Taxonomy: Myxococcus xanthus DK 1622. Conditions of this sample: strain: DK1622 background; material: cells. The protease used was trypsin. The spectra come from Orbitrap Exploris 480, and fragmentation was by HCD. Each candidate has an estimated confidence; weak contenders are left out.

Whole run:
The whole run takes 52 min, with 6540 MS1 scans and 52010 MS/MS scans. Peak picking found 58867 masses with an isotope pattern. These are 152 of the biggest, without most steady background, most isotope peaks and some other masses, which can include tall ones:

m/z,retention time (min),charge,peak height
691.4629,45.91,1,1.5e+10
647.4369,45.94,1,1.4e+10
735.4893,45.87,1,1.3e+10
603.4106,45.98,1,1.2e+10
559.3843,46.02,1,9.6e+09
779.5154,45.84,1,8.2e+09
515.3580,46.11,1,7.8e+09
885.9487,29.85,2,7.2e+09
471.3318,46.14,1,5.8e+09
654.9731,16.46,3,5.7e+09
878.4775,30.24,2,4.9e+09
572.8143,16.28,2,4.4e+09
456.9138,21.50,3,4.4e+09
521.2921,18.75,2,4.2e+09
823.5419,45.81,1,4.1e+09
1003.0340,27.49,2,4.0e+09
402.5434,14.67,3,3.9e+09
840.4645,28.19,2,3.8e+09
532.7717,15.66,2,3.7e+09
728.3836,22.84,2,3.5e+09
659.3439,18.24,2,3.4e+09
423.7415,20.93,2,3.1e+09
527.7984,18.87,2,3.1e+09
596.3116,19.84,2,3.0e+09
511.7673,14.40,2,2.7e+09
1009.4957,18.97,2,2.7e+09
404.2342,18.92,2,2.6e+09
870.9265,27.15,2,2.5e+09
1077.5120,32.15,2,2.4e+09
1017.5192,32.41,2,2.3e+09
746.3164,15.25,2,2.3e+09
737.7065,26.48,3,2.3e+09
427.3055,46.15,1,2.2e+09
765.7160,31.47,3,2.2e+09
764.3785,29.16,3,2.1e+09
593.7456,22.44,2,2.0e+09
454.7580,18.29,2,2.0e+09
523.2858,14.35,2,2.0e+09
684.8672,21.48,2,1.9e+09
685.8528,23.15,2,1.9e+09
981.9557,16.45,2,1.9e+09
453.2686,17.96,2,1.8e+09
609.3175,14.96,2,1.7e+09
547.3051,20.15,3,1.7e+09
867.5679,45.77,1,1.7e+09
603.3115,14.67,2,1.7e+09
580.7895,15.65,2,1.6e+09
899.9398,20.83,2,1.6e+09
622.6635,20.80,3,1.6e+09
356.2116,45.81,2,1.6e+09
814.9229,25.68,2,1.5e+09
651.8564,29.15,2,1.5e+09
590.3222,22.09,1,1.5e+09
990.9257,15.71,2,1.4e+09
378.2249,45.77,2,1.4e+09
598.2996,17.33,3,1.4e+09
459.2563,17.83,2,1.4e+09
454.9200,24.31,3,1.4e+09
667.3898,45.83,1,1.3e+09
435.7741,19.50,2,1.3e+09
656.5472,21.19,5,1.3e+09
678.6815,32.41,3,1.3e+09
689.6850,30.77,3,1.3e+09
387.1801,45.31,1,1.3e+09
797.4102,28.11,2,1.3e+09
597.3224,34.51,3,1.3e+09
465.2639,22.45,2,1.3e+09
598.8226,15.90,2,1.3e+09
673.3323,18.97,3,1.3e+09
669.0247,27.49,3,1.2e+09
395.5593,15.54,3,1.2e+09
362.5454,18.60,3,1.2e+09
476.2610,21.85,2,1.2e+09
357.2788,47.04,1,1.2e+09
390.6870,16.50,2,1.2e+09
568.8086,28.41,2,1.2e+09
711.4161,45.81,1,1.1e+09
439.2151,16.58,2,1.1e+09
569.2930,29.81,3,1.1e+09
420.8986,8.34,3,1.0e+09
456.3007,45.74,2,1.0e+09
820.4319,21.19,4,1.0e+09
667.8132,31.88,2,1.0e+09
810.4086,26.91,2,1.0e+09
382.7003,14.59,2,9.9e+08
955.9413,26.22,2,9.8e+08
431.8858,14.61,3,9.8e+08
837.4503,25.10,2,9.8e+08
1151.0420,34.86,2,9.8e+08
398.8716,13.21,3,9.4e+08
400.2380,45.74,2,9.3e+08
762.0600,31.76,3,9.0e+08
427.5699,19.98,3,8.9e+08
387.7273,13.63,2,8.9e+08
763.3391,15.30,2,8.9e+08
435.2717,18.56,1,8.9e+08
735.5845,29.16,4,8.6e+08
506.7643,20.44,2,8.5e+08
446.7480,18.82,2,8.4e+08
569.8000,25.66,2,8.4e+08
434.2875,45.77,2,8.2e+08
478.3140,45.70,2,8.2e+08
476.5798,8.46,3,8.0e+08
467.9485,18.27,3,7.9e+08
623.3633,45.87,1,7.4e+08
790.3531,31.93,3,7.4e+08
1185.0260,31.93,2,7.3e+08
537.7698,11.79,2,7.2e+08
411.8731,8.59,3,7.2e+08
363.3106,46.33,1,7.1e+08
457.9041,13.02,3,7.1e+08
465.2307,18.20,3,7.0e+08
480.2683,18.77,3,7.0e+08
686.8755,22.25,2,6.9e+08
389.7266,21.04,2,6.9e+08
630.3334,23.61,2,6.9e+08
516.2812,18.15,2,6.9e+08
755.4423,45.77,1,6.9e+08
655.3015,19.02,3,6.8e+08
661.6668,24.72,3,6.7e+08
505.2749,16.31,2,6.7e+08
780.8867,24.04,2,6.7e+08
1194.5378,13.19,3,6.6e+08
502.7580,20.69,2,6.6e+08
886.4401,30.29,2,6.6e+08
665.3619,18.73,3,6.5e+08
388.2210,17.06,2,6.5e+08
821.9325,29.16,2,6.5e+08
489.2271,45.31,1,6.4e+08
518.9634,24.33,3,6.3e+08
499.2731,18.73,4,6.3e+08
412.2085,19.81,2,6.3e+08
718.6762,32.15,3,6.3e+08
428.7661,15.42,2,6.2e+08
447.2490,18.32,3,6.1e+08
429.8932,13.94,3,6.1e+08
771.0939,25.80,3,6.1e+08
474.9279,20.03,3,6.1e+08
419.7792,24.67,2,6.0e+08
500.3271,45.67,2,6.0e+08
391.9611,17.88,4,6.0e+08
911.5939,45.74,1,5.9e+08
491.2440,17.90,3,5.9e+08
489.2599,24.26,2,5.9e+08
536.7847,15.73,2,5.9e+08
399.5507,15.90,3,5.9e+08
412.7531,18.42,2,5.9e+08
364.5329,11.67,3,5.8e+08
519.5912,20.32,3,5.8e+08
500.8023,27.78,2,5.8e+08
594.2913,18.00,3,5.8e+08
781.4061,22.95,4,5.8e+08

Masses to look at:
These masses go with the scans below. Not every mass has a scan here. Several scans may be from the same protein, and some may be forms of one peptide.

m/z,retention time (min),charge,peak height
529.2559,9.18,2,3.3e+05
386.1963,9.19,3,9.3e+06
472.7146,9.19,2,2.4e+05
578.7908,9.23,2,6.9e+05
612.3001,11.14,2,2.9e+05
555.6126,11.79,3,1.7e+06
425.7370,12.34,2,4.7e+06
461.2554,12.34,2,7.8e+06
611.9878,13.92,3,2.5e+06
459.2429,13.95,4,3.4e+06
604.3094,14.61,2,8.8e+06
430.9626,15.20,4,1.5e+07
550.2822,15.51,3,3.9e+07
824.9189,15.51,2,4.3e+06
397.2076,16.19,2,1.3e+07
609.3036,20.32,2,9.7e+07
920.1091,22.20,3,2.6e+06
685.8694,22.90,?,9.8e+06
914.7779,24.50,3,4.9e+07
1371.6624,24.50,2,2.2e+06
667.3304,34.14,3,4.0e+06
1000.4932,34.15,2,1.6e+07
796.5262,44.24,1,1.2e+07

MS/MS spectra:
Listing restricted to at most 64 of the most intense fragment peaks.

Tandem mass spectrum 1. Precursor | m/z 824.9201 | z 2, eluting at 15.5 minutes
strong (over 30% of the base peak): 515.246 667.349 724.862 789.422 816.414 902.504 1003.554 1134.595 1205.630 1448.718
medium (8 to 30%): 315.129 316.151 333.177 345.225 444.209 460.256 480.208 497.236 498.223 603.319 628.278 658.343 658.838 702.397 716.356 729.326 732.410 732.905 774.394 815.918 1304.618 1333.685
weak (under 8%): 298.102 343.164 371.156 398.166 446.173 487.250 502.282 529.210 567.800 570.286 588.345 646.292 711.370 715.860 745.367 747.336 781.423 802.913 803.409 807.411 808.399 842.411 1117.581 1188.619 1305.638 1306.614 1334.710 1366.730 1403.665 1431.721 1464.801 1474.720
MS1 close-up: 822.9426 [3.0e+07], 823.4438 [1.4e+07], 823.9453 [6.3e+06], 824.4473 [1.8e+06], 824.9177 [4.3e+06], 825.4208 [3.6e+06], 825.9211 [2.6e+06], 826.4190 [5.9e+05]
Call: TVDQAMTISNKDVAR, probability 0.99
Source protein: Iron-sulfur cluster assembly scaffold protein IscU (iscU, Q1D2G5)
Identified fragments:
mz,ion
1003.554,y9
789.422,y7
1134.595,y10
724.862,y13(2+)
1205.630,y11
902.504,y8
816.414,p-NH3(2+)
1448.718,y13
667.349,y12(2+)
515.246,b5
345.225,y3
658.838,y12-NH3(2+)
815.918,p-H2O(2+)
315.129,internal DQA
497.236,b5-H2O
603.319,y11(2+)
702.397,y6
444.209,b4
316.151,b3
498.223,b5-NH3
460.256,y4
729.326,b7-H2O
1333.685,y12
1304.618,b12
774.394,y14(2+)
716.356,y13-NH3(2+)
658.343,y12-H2O(2+)
628.278,b6-H2O
747.336,b7
715.860,y13-H2O(2+)
567.800,y10(2+)
502.282,y9(2+)
842.411,b8-H2O
487.250,a5
588.345,y5
646.292,b6
343.164,internal VDQ
1474.720,b14
446.173,internal DQAM

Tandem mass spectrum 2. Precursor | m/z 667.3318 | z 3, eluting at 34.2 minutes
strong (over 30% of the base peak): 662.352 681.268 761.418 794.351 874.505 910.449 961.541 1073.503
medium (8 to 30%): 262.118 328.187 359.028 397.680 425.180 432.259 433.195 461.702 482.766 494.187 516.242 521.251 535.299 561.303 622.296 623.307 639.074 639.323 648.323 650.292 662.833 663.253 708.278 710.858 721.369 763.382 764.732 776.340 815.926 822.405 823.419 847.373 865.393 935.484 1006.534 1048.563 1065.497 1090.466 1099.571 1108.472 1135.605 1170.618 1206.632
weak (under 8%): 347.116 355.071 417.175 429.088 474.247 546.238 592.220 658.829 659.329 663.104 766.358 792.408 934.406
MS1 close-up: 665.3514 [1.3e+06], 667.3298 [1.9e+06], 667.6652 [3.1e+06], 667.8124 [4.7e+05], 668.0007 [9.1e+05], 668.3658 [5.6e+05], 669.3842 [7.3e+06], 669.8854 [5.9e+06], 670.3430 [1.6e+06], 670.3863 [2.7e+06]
Call: TFGC(+57.02)GSAIASSSLVTEWVK, probability 0.99
Source protein: Iron-sulfur cluster assembly scaffold protein IscU (iscU, Q1D2G5)
Identified fragments:
mz,ion
761.418,y6
662.352,y5
874.505,y7
681.268,b7
961.541,y8
794.351,b8
432.259,y3
1135.605,y10
776.340,b8-H2O
865.393,b9
663.253,b7-H2O
1048.563,y9
1206.632,y11
561.303,y4
847.373,b9-H2O
1108.472,b12-H2O
417.175,internal TEW
934.406,b10-H2O
766.358,a8
592.220,b6-H2O

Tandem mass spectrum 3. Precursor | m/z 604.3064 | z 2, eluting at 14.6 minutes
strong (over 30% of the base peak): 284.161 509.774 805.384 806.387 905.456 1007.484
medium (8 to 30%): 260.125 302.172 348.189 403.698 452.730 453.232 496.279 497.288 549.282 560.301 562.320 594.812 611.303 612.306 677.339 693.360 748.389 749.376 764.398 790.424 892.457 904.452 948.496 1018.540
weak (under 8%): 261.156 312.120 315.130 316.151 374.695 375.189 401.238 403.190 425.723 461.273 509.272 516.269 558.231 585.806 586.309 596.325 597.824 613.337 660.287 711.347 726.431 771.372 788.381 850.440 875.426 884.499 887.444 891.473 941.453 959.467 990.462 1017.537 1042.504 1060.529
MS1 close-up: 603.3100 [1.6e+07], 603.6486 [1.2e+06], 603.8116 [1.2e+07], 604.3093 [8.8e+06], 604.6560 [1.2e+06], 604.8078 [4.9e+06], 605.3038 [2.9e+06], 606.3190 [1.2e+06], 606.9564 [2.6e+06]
Compared with scan 1, this peptide measures about 441.23 Da lighter. Recurring here: that scan's b3. Shifted by that mass: that scan's y7 to 348.189 (y3 here), y8 to 461.273 (y4 here), y9 to 562.320 (y5 here), y10 to 693.360 (y6 here), y11 to 764.398 (y7 here).
Call: TVDQAMTISNK, probability 0.90
Source protein: Iron-sulfur cluster assembly scaffold protein IscU (iscU, Q1D2G5)
Identified fragments:
mz,ion
1007.484,y9
764.398,y7
693.360,y6
348.189,y3
562.320,y5
892.457,y8
316.151,b3
990.462,y9-NH3
461.273,y4
875.426,y8-NH3
261.156,y2
Probably mixed in: STLVGHDTFTK [z=2] - b3 302.172, b4 401.238, y4 496.279, y5 611.303, y7 805.384, y8 904.452, y9 1017.537

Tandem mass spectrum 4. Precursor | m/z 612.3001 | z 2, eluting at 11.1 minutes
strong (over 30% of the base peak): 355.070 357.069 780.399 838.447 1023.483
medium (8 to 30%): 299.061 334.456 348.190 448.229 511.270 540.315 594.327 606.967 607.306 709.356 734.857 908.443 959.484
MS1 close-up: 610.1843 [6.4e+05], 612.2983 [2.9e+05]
Against scan 3, the neutral mass is about 15.99 Da heavier. The peaks in common include scan 3's y3. Shifted by that mass: that scan's y6 to 709.356, y7 to 780.399, y8 to 908.443, y9 to 1023.483.
Call: TVDQAM(+15.99)TISNK, probability 0.99
Source protein: Iron-sulfur cluster assembly scaffold protein IscU (iscU, Q1D2G5)
Identified fragments:
mz,ion
1023.483,y9
780.399,y7
959.484,y9-CH4SO
348.190,y3
908.443,y8
709.356,y6

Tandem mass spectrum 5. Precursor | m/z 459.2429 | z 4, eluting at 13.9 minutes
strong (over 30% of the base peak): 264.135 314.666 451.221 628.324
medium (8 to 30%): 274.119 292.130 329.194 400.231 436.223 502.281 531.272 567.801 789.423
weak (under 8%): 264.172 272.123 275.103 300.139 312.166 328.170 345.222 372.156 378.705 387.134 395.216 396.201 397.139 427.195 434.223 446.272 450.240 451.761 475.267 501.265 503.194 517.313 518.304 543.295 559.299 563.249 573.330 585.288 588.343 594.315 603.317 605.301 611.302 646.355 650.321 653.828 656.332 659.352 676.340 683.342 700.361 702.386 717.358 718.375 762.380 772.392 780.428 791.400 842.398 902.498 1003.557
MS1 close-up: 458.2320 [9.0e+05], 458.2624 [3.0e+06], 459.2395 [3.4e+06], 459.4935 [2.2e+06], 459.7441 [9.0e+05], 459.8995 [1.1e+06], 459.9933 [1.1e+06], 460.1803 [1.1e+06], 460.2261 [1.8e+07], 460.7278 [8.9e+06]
Against scan 1, the neutral mass is about 185.12 Da heavier. Shared peaks include that scan's y5, y6, y7, y8, y9, y9(2+), y10(2+) and y11(2+). Moved by the same mass: that scan's b3 to 501.265 (b5 here), b5 to 700.361 (b7 here).
Call: GKTVDQAMTISNKDVAR, probability 0.99
Source protein: Iron-sulfur cluster assembly scaffold protein IscU (iscU, Q1D2G5)
Identified fragments:
mz,ion
502.281,y9(2+)
789.423,y7
567.801,y10(2+)
395.216,y7(2+)
451.761,y8(2+)
603.317,y11(2+)
700.361,b7
345.222,y3
501.265,b5
702.386,y6
902.498,y8
683.342,b7-NH3
594.315,y11-H2O(2+)
588.343,y5
1003.557,y9
772.392,y7-NH3
Probably mixed in: QYPMAPGR [z=2] - b2 292.130, y3 329.194, y4 400.231, y5 531.272, y6 628.324

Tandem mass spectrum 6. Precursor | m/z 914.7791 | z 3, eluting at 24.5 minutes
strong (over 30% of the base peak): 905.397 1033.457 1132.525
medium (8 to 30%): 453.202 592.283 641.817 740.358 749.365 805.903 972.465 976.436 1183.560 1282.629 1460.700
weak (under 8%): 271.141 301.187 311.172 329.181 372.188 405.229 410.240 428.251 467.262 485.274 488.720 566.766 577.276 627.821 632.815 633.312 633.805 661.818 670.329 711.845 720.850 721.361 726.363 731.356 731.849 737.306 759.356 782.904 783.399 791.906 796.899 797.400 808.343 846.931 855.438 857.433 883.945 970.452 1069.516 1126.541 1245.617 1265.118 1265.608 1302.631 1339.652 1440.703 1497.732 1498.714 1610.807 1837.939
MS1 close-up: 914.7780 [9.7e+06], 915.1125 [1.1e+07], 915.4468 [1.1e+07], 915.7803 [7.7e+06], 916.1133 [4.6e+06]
Call: NVGTLDKEDPNVGTGLVGAPAC(+57.02)GDVMR, probability 0.99
Source protein: Iron-sulfur cluster assembly scaffold protein IscU (iscU, Q1D2G5)
Identified fragments:
mz,ion
1033.457,y10
905.397,y8
1132.525,y11
453.202,y8(2+)
740.358,b15-H2O(2+)
749.365,b15(2+)
976.436,y9
972.465,b9
1282.629,b12
641.817,b12(2+)
592.283,b11(2+)
1460.700,y15
805.903,b16(2+)
1183.560,b11
1302.631,y13
670.329,b13(2+)
797.400,b16-NH3(2+)
1265.608,b12-NH3
1069.516,b10
737.306,y6
796.899,b16-H2O(2+)
405.229,y3
1497.732,b15
711.845,b14-H2O(2+)
488.720,y9(2+)
372.188,b4
720.850,b14(2+)
808.343,y7
467.262,b5-H2O
1245.617,y12
1339.652,b13
1610.807,b16
311.172,internal PNV
855.438,b17(2+)
566.766,y11(2+)
577.276,y5
1265.118,y25(2+)
846.931,b17-NH3(2+)
857.433,b8
329.181,internal GTGL
271.141,b3
661.818,b13-NH3(2+)
633.312,b12-H2O(2+) 13C
1837.939,b19
883.945,b18(2+)
1440.703,b14
632.815,b12-H2O(2+)
485.274,b5

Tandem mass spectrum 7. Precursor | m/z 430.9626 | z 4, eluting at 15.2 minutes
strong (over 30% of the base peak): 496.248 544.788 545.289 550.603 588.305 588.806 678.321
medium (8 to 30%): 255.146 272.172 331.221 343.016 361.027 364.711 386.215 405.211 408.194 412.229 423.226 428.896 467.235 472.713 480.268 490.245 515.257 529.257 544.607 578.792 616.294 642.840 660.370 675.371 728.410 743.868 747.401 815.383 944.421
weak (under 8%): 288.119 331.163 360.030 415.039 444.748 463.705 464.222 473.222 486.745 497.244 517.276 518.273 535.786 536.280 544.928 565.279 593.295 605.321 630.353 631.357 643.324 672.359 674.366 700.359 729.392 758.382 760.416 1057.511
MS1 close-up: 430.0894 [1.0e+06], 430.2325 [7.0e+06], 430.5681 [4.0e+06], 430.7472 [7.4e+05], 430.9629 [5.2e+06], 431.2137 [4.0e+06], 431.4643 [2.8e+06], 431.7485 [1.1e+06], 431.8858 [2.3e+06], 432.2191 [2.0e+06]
Call: AYSDKVIEHYENPR, probability 0.99
Source protein: Iron-sulfur cluster assembly scaffold protein IscU (iscU, Q1D2G5)
Identified fragments:
mz,ion
496.248,y12(3+)
550.603,y13(3+)
678.321,y5
515.257,y4
408.194,y6(2+)
578.792,y9(2+)
529.257,y8(2+)
386.215,y3
642.840,y10(2+)
428.896,y10(3+)
743.868,y12(2+)
815.383,y6
944.421,y7
467.235,y11(3+)
272.172,y2
255.146,y2-NH3
472.713,y7(2+)
700.359,y11(2+)
1057.511,y8
463.705,y7-H2O(2+)
497.244,y4-H2O
331.163,internal SDK

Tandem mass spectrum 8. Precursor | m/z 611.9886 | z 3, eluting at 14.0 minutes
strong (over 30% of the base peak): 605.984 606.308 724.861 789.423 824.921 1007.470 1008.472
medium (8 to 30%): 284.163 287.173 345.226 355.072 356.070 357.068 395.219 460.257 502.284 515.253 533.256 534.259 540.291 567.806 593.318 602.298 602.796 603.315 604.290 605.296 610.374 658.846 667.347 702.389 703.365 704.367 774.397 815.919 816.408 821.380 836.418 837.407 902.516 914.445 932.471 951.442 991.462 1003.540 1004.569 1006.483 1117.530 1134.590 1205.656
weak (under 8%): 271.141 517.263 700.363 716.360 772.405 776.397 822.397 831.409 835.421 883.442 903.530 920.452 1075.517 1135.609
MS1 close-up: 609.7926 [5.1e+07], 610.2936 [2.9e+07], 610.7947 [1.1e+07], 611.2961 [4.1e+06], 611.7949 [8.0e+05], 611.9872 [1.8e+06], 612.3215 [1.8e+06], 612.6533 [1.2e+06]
The same neutral mass as scan 5, in a different charge state and at about the same time. Recurring here: that scan's y6, y7, y7(2+), y8, y9, y9(2+), y10(2+) and y11(2+).
Call: GKTVDQAMTISNKDVAR, probability 0.99
Source protein: Iron-sulfur cluster assembly scaffold protein IscU (iscU, Q1D2G5)
Identified fragments:
mz,ion
824.921,y15(2+)
606.308,p-NH3(3+)
789.423,y7
724.861,y13(2+)
605.984,p-H2O(3+)
774.397,y14(2+)
1003.540,y9
603.315,y11(2+)
902.516,y8
815.919,y15-H2O(2+)
1134.590,y10
702.389,y6
667.347,y12(2+)
816.408,y15-NH3(2+)
567.806,y10(2+)
658.846,y12-NH3(2+)
460.257,y4
345.226,y3
287.173,b3
395.219,y7(2+)
502.284,y9(2+)
914.445,b9-H2O
716.360,y13-NH3(2+)
772.405,y7-NH3
700.363,b7
831.409,b8

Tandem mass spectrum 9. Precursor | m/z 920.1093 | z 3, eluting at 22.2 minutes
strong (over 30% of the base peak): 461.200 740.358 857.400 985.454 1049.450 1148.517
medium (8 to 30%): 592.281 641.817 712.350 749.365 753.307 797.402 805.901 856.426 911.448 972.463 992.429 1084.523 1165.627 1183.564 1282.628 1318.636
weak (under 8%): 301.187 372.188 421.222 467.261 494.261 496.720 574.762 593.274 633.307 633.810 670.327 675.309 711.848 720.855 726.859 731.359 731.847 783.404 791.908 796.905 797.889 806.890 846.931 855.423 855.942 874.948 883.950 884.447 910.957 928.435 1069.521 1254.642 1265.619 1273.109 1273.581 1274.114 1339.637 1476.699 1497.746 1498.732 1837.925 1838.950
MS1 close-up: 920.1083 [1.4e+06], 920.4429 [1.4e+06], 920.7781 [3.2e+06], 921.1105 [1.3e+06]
Compared with scan 6, the neutral mass is about 15.99 Da heavier. Shared peaks include scan 6's b13(2+), b14(2+), b15, b15(2+), b16(2+), b17(2+), b18(2+) and b19. Shifted by that mass, divided by the ion's charge: scan 6's y3 to 421.222, y5 to 593.274, y6 to 753.307, y8(2+) to 461.200, y9 to 992.429.
Call: NVGTLDKEDPNVGTGLVGAPAC(+57.02)GDVM(+15.99)R, probability 0.99
Source protein: Iron-sulfur cluster assembly scaffold protein IscU (iscU, Q1D2G5)
Identified fragments:
mz,ion
1049.450,y10
461.200,y8(2+)
857.400,y8-CH4SO
1148.517,y11
985.454,y10-CH4SO
740.358,b15-H2O(2+)
972.463,b9
749.365,b15(2+)
1282.628,b12
641.817,b12(2+)
992.429,y9
805.901,b16(2+)
592.281,b11(2+)
753.307,y6
797.402,b16-NH3(2+)
1084.523,y11-CH4SO
1318.636,y13
1183.564,b11
712.350,b14-NH3(2+)
496.720,y9(2+)
711.848,b14-H2O(2+)
670.327,b13(2+)
633.810,b12-NH3(2+) 13C
1476.699,y15
574.762,y11(2+)
421.222,y3
593.274,y5
633.307,b12-NH3(2+)
884.447,b18(2+) 13C
928.435,y9-CH4SO
372.188,b4
874.948,b18-H2O(2+)
910.957,b19-NH3(2+)
1069.521,b10
1339.637,b13
796.905,b16-H2O(2+)
846.931,b17-NH3(2+)
720.855,b14(2+)
883.950,b18(2+)
1273.109,y25(2+)
1837.925,b19
467.261,b5-H2O
1265.619,b12-NH3
1497.746,b15
855.423,b17(2+)

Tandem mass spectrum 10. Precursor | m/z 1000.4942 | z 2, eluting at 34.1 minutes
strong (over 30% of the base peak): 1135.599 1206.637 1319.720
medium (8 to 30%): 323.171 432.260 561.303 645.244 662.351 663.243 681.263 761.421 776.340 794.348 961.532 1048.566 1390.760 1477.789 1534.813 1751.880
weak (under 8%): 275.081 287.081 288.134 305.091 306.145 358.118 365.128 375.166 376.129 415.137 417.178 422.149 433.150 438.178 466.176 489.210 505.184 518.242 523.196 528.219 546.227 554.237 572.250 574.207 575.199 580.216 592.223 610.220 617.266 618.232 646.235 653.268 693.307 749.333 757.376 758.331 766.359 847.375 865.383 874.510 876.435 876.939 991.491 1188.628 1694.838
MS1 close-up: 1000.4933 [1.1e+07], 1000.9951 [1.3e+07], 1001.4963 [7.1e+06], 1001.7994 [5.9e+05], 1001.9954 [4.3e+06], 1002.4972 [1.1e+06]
The same neutral mass as scan 2, at another charge and at about the same time. The peaks in common include that scan's y4, y5, y6, y7, y8, y9, y10 and y11.
Call: TFGC(+57.02)GSAIASSSLVTEWVK, probability 0.99
Source protein: Iron-sulfur cluster assembly scaffold protein IscU (iscU, Q1D2G5)
Identified fragments:
mz,ion
1206.637,y11
1135.599,y10
1319.720,y12
662.351,y5
1390.760,y13
1534.813,y15
1048.566,y9
432.260,y3
776.340,b8-H2O
681.263,b7
794.348,b8
761.421,y6
961.532,y8
1477.789,y14
1751.880,y17
561.303,y4
847.375,b9-H2O
306.145,b3
466.176,b4
874.510,y7
592.223,b6-H2O
766.359,a8
438.178,a4
865.383,b9
653.268,a7
505.184,b5-H2O
1188.628,y11-H2O
376.129,internal C(+57.02)GSA
876.939,y17(2+) 13C
991.491,p-H2O(2+)
876.435,y17(2+)
1694.838,y16
417.178,internal TEW
288.134,b3-H2O
365.128,internal FGC(+57.02)
422.149,internal FGC(+57.02)G
275.081,internal GC(+57.02)G
287.081,internal C(+57.02)GS-H2O
305.091,internal C(+57.02)GS
523.196,b5

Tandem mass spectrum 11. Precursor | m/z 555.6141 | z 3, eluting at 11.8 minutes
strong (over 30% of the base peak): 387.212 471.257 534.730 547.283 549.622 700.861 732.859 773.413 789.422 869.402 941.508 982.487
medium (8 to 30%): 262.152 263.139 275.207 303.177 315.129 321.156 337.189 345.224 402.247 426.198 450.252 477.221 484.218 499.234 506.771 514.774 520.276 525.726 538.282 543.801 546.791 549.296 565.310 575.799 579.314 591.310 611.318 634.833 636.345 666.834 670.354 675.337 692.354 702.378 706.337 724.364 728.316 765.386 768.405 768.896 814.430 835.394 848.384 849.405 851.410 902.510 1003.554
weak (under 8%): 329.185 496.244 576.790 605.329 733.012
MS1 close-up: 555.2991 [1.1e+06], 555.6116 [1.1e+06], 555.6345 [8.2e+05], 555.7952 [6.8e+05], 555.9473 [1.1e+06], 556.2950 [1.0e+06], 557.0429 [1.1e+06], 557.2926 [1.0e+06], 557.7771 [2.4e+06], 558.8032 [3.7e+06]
Compared with scan 1, the neutral mass is about 15.99 Da heavier. Recurring here: that scan's y3, y7, y8 and y9. Moved by the same mass, divided by the ion's charge: scan 1's y10(2+) to 575.799, y11(2+) to 611.318, y13(2+) to 732.859.
Call: TVDQAM(+15.99)TISNKDVAR, probability 0.99
Source protein: Iron-sulfur cluster assembly scaffold protein IscU (iscU, Q1D2G5)
Identified fragments:
mz,ion
732.859,y13(2+)
700.861,y13-CH4SO(2+)
789.422,y7
611.318,y11(2+)
666.834,y12-NH3(2+)
426.198,b4-H2O
575.799,y10(2+)
902.510,y8
1003.554,y9
345.224,y3
579.314,y11-CH4SO(2+)
543.801,y10-CH4SO(2+)

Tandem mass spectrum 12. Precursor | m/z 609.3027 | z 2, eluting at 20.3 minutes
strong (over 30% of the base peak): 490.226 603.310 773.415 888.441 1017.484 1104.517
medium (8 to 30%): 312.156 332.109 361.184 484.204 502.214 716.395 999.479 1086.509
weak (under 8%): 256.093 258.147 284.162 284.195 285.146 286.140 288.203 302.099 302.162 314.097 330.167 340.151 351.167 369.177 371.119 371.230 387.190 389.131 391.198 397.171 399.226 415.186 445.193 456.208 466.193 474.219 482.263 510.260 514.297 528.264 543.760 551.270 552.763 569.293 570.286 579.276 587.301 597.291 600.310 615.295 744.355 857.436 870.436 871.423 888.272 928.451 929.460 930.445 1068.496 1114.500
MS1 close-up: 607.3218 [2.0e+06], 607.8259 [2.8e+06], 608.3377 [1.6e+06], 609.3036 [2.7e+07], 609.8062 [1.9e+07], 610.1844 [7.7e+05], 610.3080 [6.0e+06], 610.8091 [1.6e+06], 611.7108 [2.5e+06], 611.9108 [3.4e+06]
Call: ISEDGLIEDAR, probability 0.99
Source protein: Iron-sulfur cluster assembly scaffold protein IscU (iscU, Q1D2G5)
Identified fragments:
mz,ion
1104.517,y10
603.310,y5
888.441,y8
1017.484,y9
773.415,y7
490.226,y4
716.395,y6
1086.509,y10-H2O
332.109,internal SED
312.156,b3-H2O
361.184,y3
502.214,b5
484.204,b5-H2O
999.479,y9-H2O
474.219,a5
615.295,b6
445.193,b4
286.140,internal DGL
587.301,a6
597.291,b6-H2O
389.131,internal SEDG
552.763,y10(2+)
302.099,internal EDG
543.760,y10-H2O(2+)
330.167,b3
399.226,internal DGLI
870.436,y8-H2O
302.162,y5(2+)
314.097,internal SED-H2O
871.423,y8-NH3
284.195,internal GLI

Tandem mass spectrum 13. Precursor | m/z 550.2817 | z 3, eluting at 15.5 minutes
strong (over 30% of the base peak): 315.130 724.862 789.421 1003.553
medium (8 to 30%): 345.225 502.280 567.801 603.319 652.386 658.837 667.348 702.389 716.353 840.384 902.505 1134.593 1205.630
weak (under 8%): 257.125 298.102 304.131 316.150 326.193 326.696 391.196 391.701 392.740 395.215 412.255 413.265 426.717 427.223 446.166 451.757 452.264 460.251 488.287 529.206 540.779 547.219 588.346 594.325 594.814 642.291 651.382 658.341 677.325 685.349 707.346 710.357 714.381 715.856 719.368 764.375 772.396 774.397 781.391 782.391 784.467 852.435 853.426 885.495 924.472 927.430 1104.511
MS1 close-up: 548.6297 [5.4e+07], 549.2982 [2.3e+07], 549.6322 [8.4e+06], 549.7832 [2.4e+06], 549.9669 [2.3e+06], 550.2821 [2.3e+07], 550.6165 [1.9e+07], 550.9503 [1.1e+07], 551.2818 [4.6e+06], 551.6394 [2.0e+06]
The same neutral mass as scan 1, in a different charge state and at about the same time. Recurring here: scan 1's y9(2+), y10, y10(2+), y11, y11(2+), y12(2+), y13(2+) and y14(2+).
Call: TVDQAMTISNKDVAR, probability 0.99
Source protein: Iron-sulfur cluster assembly scaffold protein IscU (iscU, Q1D2G5)
Identified fragments:
mz,ion
724.862,y13(2+)
789.421,y7
1003.553,y9
315.130,internal DQA
603.319,y11(2+)
902.505,y8
567.801,y10(2+)
1134.593,y10
658.837,y12-NH3(2+)
667.348,y12(2+)
716.353,y13-NH3(2+)
345.225,y3
502.280,y9(2+)
1205.630,y11
702.389,y6
658.341,y12-H2O(2+)
715.856,y13-H2O(2+)
460.251,y4
774.397,y14(2+)
316.150,b3
451.757,y8(2+)
395.215,y7(2+)
588.346,y5
772.396,y7-NH3
304.131,internal AMT

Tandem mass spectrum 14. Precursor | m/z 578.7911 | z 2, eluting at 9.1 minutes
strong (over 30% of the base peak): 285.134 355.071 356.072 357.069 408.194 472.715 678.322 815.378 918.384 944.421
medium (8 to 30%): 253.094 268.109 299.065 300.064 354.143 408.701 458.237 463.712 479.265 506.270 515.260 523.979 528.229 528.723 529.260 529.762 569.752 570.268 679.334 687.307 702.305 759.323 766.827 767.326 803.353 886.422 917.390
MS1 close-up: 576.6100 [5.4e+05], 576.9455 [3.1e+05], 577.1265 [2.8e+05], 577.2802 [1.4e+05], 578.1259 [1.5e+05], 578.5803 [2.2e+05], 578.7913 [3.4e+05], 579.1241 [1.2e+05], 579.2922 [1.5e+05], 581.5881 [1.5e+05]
Relative to scan 7, this peptide measures about 564.25 Da lighter. The peaks in common include that scan's y4, y5, y6, y6(2+), y7, y7(2+) and y8(2+).
Call: VIEHYENPR, probability 0.99
Source protein: Iron-sulfur cluster assembly scaffold protein IscU (iscU, Q1D2G5)
Identified fragments:
mz,ion
944.421,y7
408.194,y6(2+)
678.322,y5
472.715,y7(2+)
815.378,y6
463.712,y7-H2O(2+)
570.268,p-NH3(2+)
529.260,y8(2+)
515.260,y4
479.265,b4

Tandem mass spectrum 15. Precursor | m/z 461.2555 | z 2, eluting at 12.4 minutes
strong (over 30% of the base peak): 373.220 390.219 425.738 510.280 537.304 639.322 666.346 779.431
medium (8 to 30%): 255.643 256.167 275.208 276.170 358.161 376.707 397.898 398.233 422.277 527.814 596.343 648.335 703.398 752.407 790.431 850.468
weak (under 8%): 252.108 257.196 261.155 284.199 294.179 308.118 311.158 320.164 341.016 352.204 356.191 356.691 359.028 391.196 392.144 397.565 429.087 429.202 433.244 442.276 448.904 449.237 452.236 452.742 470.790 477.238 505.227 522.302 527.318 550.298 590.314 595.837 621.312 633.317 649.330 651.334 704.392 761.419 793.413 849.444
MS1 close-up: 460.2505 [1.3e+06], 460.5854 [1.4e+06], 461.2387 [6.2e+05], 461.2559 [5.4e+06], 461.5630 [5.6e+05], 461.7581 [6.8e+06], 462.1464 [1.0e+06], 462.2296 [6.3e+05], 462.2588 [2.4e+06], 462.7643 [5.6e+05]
Call: AAIEDFKK, probability 0.99
Source protein: Iron-sulfur cluster assembly scaffold protein IscU (iscU, Q1D2G5)
Identified fragments:
mz,ion
666.346,y5
779.431,y6
390.219,y6(2+)
537.304,y4
425.738,y7(2+)
422.277,y3
850.468,y7
648.335,y5-H2O
276.170,internal FK
275.208,y2
358.161,internal IED
256.167,b3
452.742,p-NH3(2+)
505.227,internal IEDF
429.202,internal AIED
392.144,internal EDF
761.419,y6-H2O
391.196,internal DFK
257.196,y2-H2O
Probably mixed in: GLLEHPTR [z=2] - b3 284.199, y3 373.220, y4 510.280, b5 550.298, y5 639.322, y6 752.407

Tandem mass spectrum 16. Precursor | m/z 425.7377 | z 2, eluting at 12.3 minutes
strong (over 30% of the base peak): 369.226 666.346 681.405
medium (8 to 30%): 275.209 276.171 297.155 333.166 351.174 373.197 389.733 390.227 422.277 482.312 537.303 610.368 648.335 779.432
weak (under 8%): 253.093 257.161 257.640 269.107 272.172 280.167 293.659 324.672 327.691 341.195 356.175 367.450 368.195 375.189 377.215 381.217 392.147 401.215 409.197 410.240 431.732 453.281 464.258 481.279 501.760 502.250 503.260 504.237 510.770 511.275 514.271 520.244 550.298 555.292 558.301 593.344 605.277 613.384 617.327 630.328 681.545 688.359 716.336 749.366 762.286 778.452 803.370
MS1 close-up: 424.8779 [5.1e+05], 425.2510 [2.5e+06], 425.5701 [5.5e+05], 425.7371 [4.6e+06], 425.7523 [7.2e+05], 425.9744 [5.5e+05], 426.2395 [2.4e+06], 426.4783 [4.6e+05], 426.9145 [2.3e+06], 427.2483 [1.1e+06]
Relative to scan 15, the neutral mass is about 71.04 Da lighter. The two peak together, so the shorter may have broken off the longer in the ion source. Shared peaks include that scan's y2, y3, y4, y5 and y6.
Call: AIEDFKK, probability 0.99
Source protein: Iron-sulfur cluster assembly scaffold protein IscU (iscU, Q1D2G5)
Identified fragments:
mz,ion
666.346,y5
648.335,y5-H2O
537.303,y4
422.277,y3
275.209,y2
779.432,y6
324.672,y5-H2O(2+)
381.217,y6-H2O(2+)
392.147,internal EDF
520.244,internal EDFK

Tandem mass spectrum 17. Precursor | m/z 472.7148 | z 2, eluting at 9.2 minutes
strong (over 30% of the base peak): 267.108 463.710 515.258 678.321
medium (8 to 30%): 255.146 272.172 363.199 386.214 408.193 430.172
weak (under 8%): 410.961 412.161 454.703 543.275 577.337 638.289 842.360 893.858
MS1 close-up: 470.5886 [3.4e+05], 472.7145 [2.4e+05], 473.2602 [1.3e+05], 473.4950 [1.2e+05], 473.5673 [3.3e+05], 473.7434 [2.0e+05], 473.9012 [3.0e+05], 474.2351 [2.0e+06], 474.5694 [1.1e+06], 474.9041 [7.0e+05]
Compared with scan 14, the neutral mass is about 212.15 Da lighter. Shared peaks include scan 14's y4, y5 and y6(2+). Moved by the same mass: scan 14's b4 to 267.108 (b2 here).
Call: EHYENPR, probability 0.99
Source protein: Iron-sulfur cluster assembly scaffold protein IscU (iscU, Q1D2G5)
Identified fragments:
mz,ion
678.321,y5
463.710,p-H2O(2+)
515.258,y4
267.108,b2
408.193,y6(2+)
386.214,y3
272.172,y2
255.146,y2-NH3
430.172,b3
412.161,b3-H2O

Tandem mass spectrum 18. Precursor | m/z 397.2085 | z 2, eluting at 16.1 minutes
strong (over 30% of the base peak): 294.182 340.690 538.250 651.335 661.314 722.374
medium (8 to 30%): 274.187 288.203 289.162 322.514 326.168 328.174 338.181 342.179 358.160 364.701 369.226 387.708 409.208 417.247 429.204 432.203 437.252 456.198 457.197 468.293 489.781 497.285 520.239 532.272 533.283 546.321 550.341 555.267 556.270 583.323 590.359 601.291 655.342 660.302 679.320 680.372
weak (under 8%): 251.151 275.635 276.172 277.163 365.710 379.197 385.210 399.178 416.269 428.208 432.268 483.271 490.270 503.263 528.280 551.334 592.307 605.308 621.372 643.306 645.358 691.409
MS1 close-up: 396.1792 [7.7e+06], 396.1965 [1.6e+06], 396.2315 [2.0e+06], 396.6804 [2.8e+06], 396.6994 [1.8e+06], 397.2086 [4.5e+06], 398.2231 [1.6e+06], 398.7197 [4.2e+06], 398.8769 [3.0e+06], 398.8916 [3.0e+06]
Compared with scan 15, this peptide measures about 128.09 Da lighter. Shifted by that mass, divided by the ion's charge: scan 15's y3 to 294.182 (y2 here), y4 to 409.208 (y3 here), y5 to 538.250 (y4 here), y6 to 651.335 (y5 here), y6(2+) to 326.168 (y5(2+) here).
Call: AAIEDFK, probability 0.99
Source protein: Iron-sulfur cluster assembly scaffold protein IscU (iscU, Q1D2G5)
Identified fragments:
mz,ion
651.335,y5
294.182,y2
538.250,y4
722.374,y6
409.208,y3
358.160,internal IED
326.168,y5(2+)
520.239,y4-H2O
276.172,y2-H2O
385.210,b4

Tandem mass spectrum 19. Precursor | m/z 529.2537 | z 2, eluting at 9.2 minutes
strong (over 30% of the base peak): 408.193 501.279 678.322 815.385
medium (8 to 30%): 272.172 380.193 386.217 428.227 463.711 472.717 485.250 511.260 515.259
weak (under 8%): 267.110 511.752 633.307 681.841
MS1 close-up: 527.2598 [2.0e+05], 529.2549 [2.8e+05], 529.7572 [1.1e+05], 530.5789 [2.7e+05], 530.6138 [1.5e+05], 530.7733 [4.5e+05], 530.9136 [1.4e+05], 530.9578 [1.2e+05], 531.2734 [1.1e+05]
Relative to scan 14, this peptide measures about 99.07 Da lighter. Recurring here: that scan's y4, y5, y6, y6(2+) and y7(2+). Moved by the same mass: scan 14's b4 to 380.193 (b3 here).
Call: IEHYENPR, probability 0.90
Source protein: Iron-sulfur cluster assembly scaffold protein IscU (iscU, Q1D2G5)
Identified fragments:
mz,ion
408.193,y6(2+)
678.322,y5
815.385,y6
515.259,y4
472.717,y7(2+)
463.711,y7-H2O(2+)
380.193,b3
272.172,y2
386.217,y3
267.110,internal EH

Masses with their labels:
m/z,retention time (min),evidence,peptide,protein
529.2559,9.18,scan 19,IEHYENPR,iscU
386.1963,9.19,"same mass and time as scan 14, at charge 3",VIEHYENPR,iscU
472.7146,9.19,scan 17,EHYENPR,iscU
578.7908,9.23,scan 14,VIEHYENPR,iscU
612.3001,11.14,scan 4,TVDQAM(+15.99)TISNK,iscU
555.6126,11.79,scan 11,TVDQAM(+15.99)TISNKDVAR,iscU
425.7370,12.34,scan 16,AIEDFKK,iscU
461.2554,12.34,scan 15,AAIEDFKK,iscU
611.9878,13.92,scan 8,GKTVDQAMTISNKDVAR,iscU
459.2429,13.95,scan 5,GKTVDQAMTISNKDVAR,iscU
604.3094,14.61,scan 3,TVDQAMTISNK,iscU
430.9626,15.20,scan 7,AYSDKVIEHYENPR,iscU
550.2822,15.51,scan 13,TVDQAMTISNKDVAR,iscU
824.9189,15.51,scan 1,TVDQAMTISNKDVAR,iscU
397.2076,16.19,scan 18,AAIEDFK,iscU
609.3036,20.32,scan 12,ISEDGLIEDAR,iscU
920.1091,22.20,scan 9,NVGTLDKEDPNVGTGLVGAPAC(+57.02)GDVM(+15.99)R,iscU
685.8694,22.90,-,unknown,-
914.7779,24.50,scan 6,NVGTLDKEDPNVGTGLVGAPAC(+57.02)GDVMR,iscU
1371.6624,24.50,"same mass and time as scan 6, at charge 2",NVGTLDKEDPNVGTGLVGAPAC(+57.02)GDVMR,iscU
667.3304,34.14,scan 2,TFGC(+57.02)GSAIASSSLVTEWVK,iscU
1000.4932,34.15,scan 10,TFGC(+57.02)GSAIASSSLVTEWVK,iscU
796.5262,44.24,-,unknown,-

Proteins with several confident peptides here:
- Scans 1, 2, 3, 4, 5, 6, 7, 8, 9, 10, 11, 12, 13, 14, 15, 16, 17, 18 and 19: 13 peptides of Iron-sulfur cluster assembly scaffold protein IscU (iscU, Q1D2G5). These scans cover residues 2-42, 47-57, 60-95 and 116-123 of its 133 residues.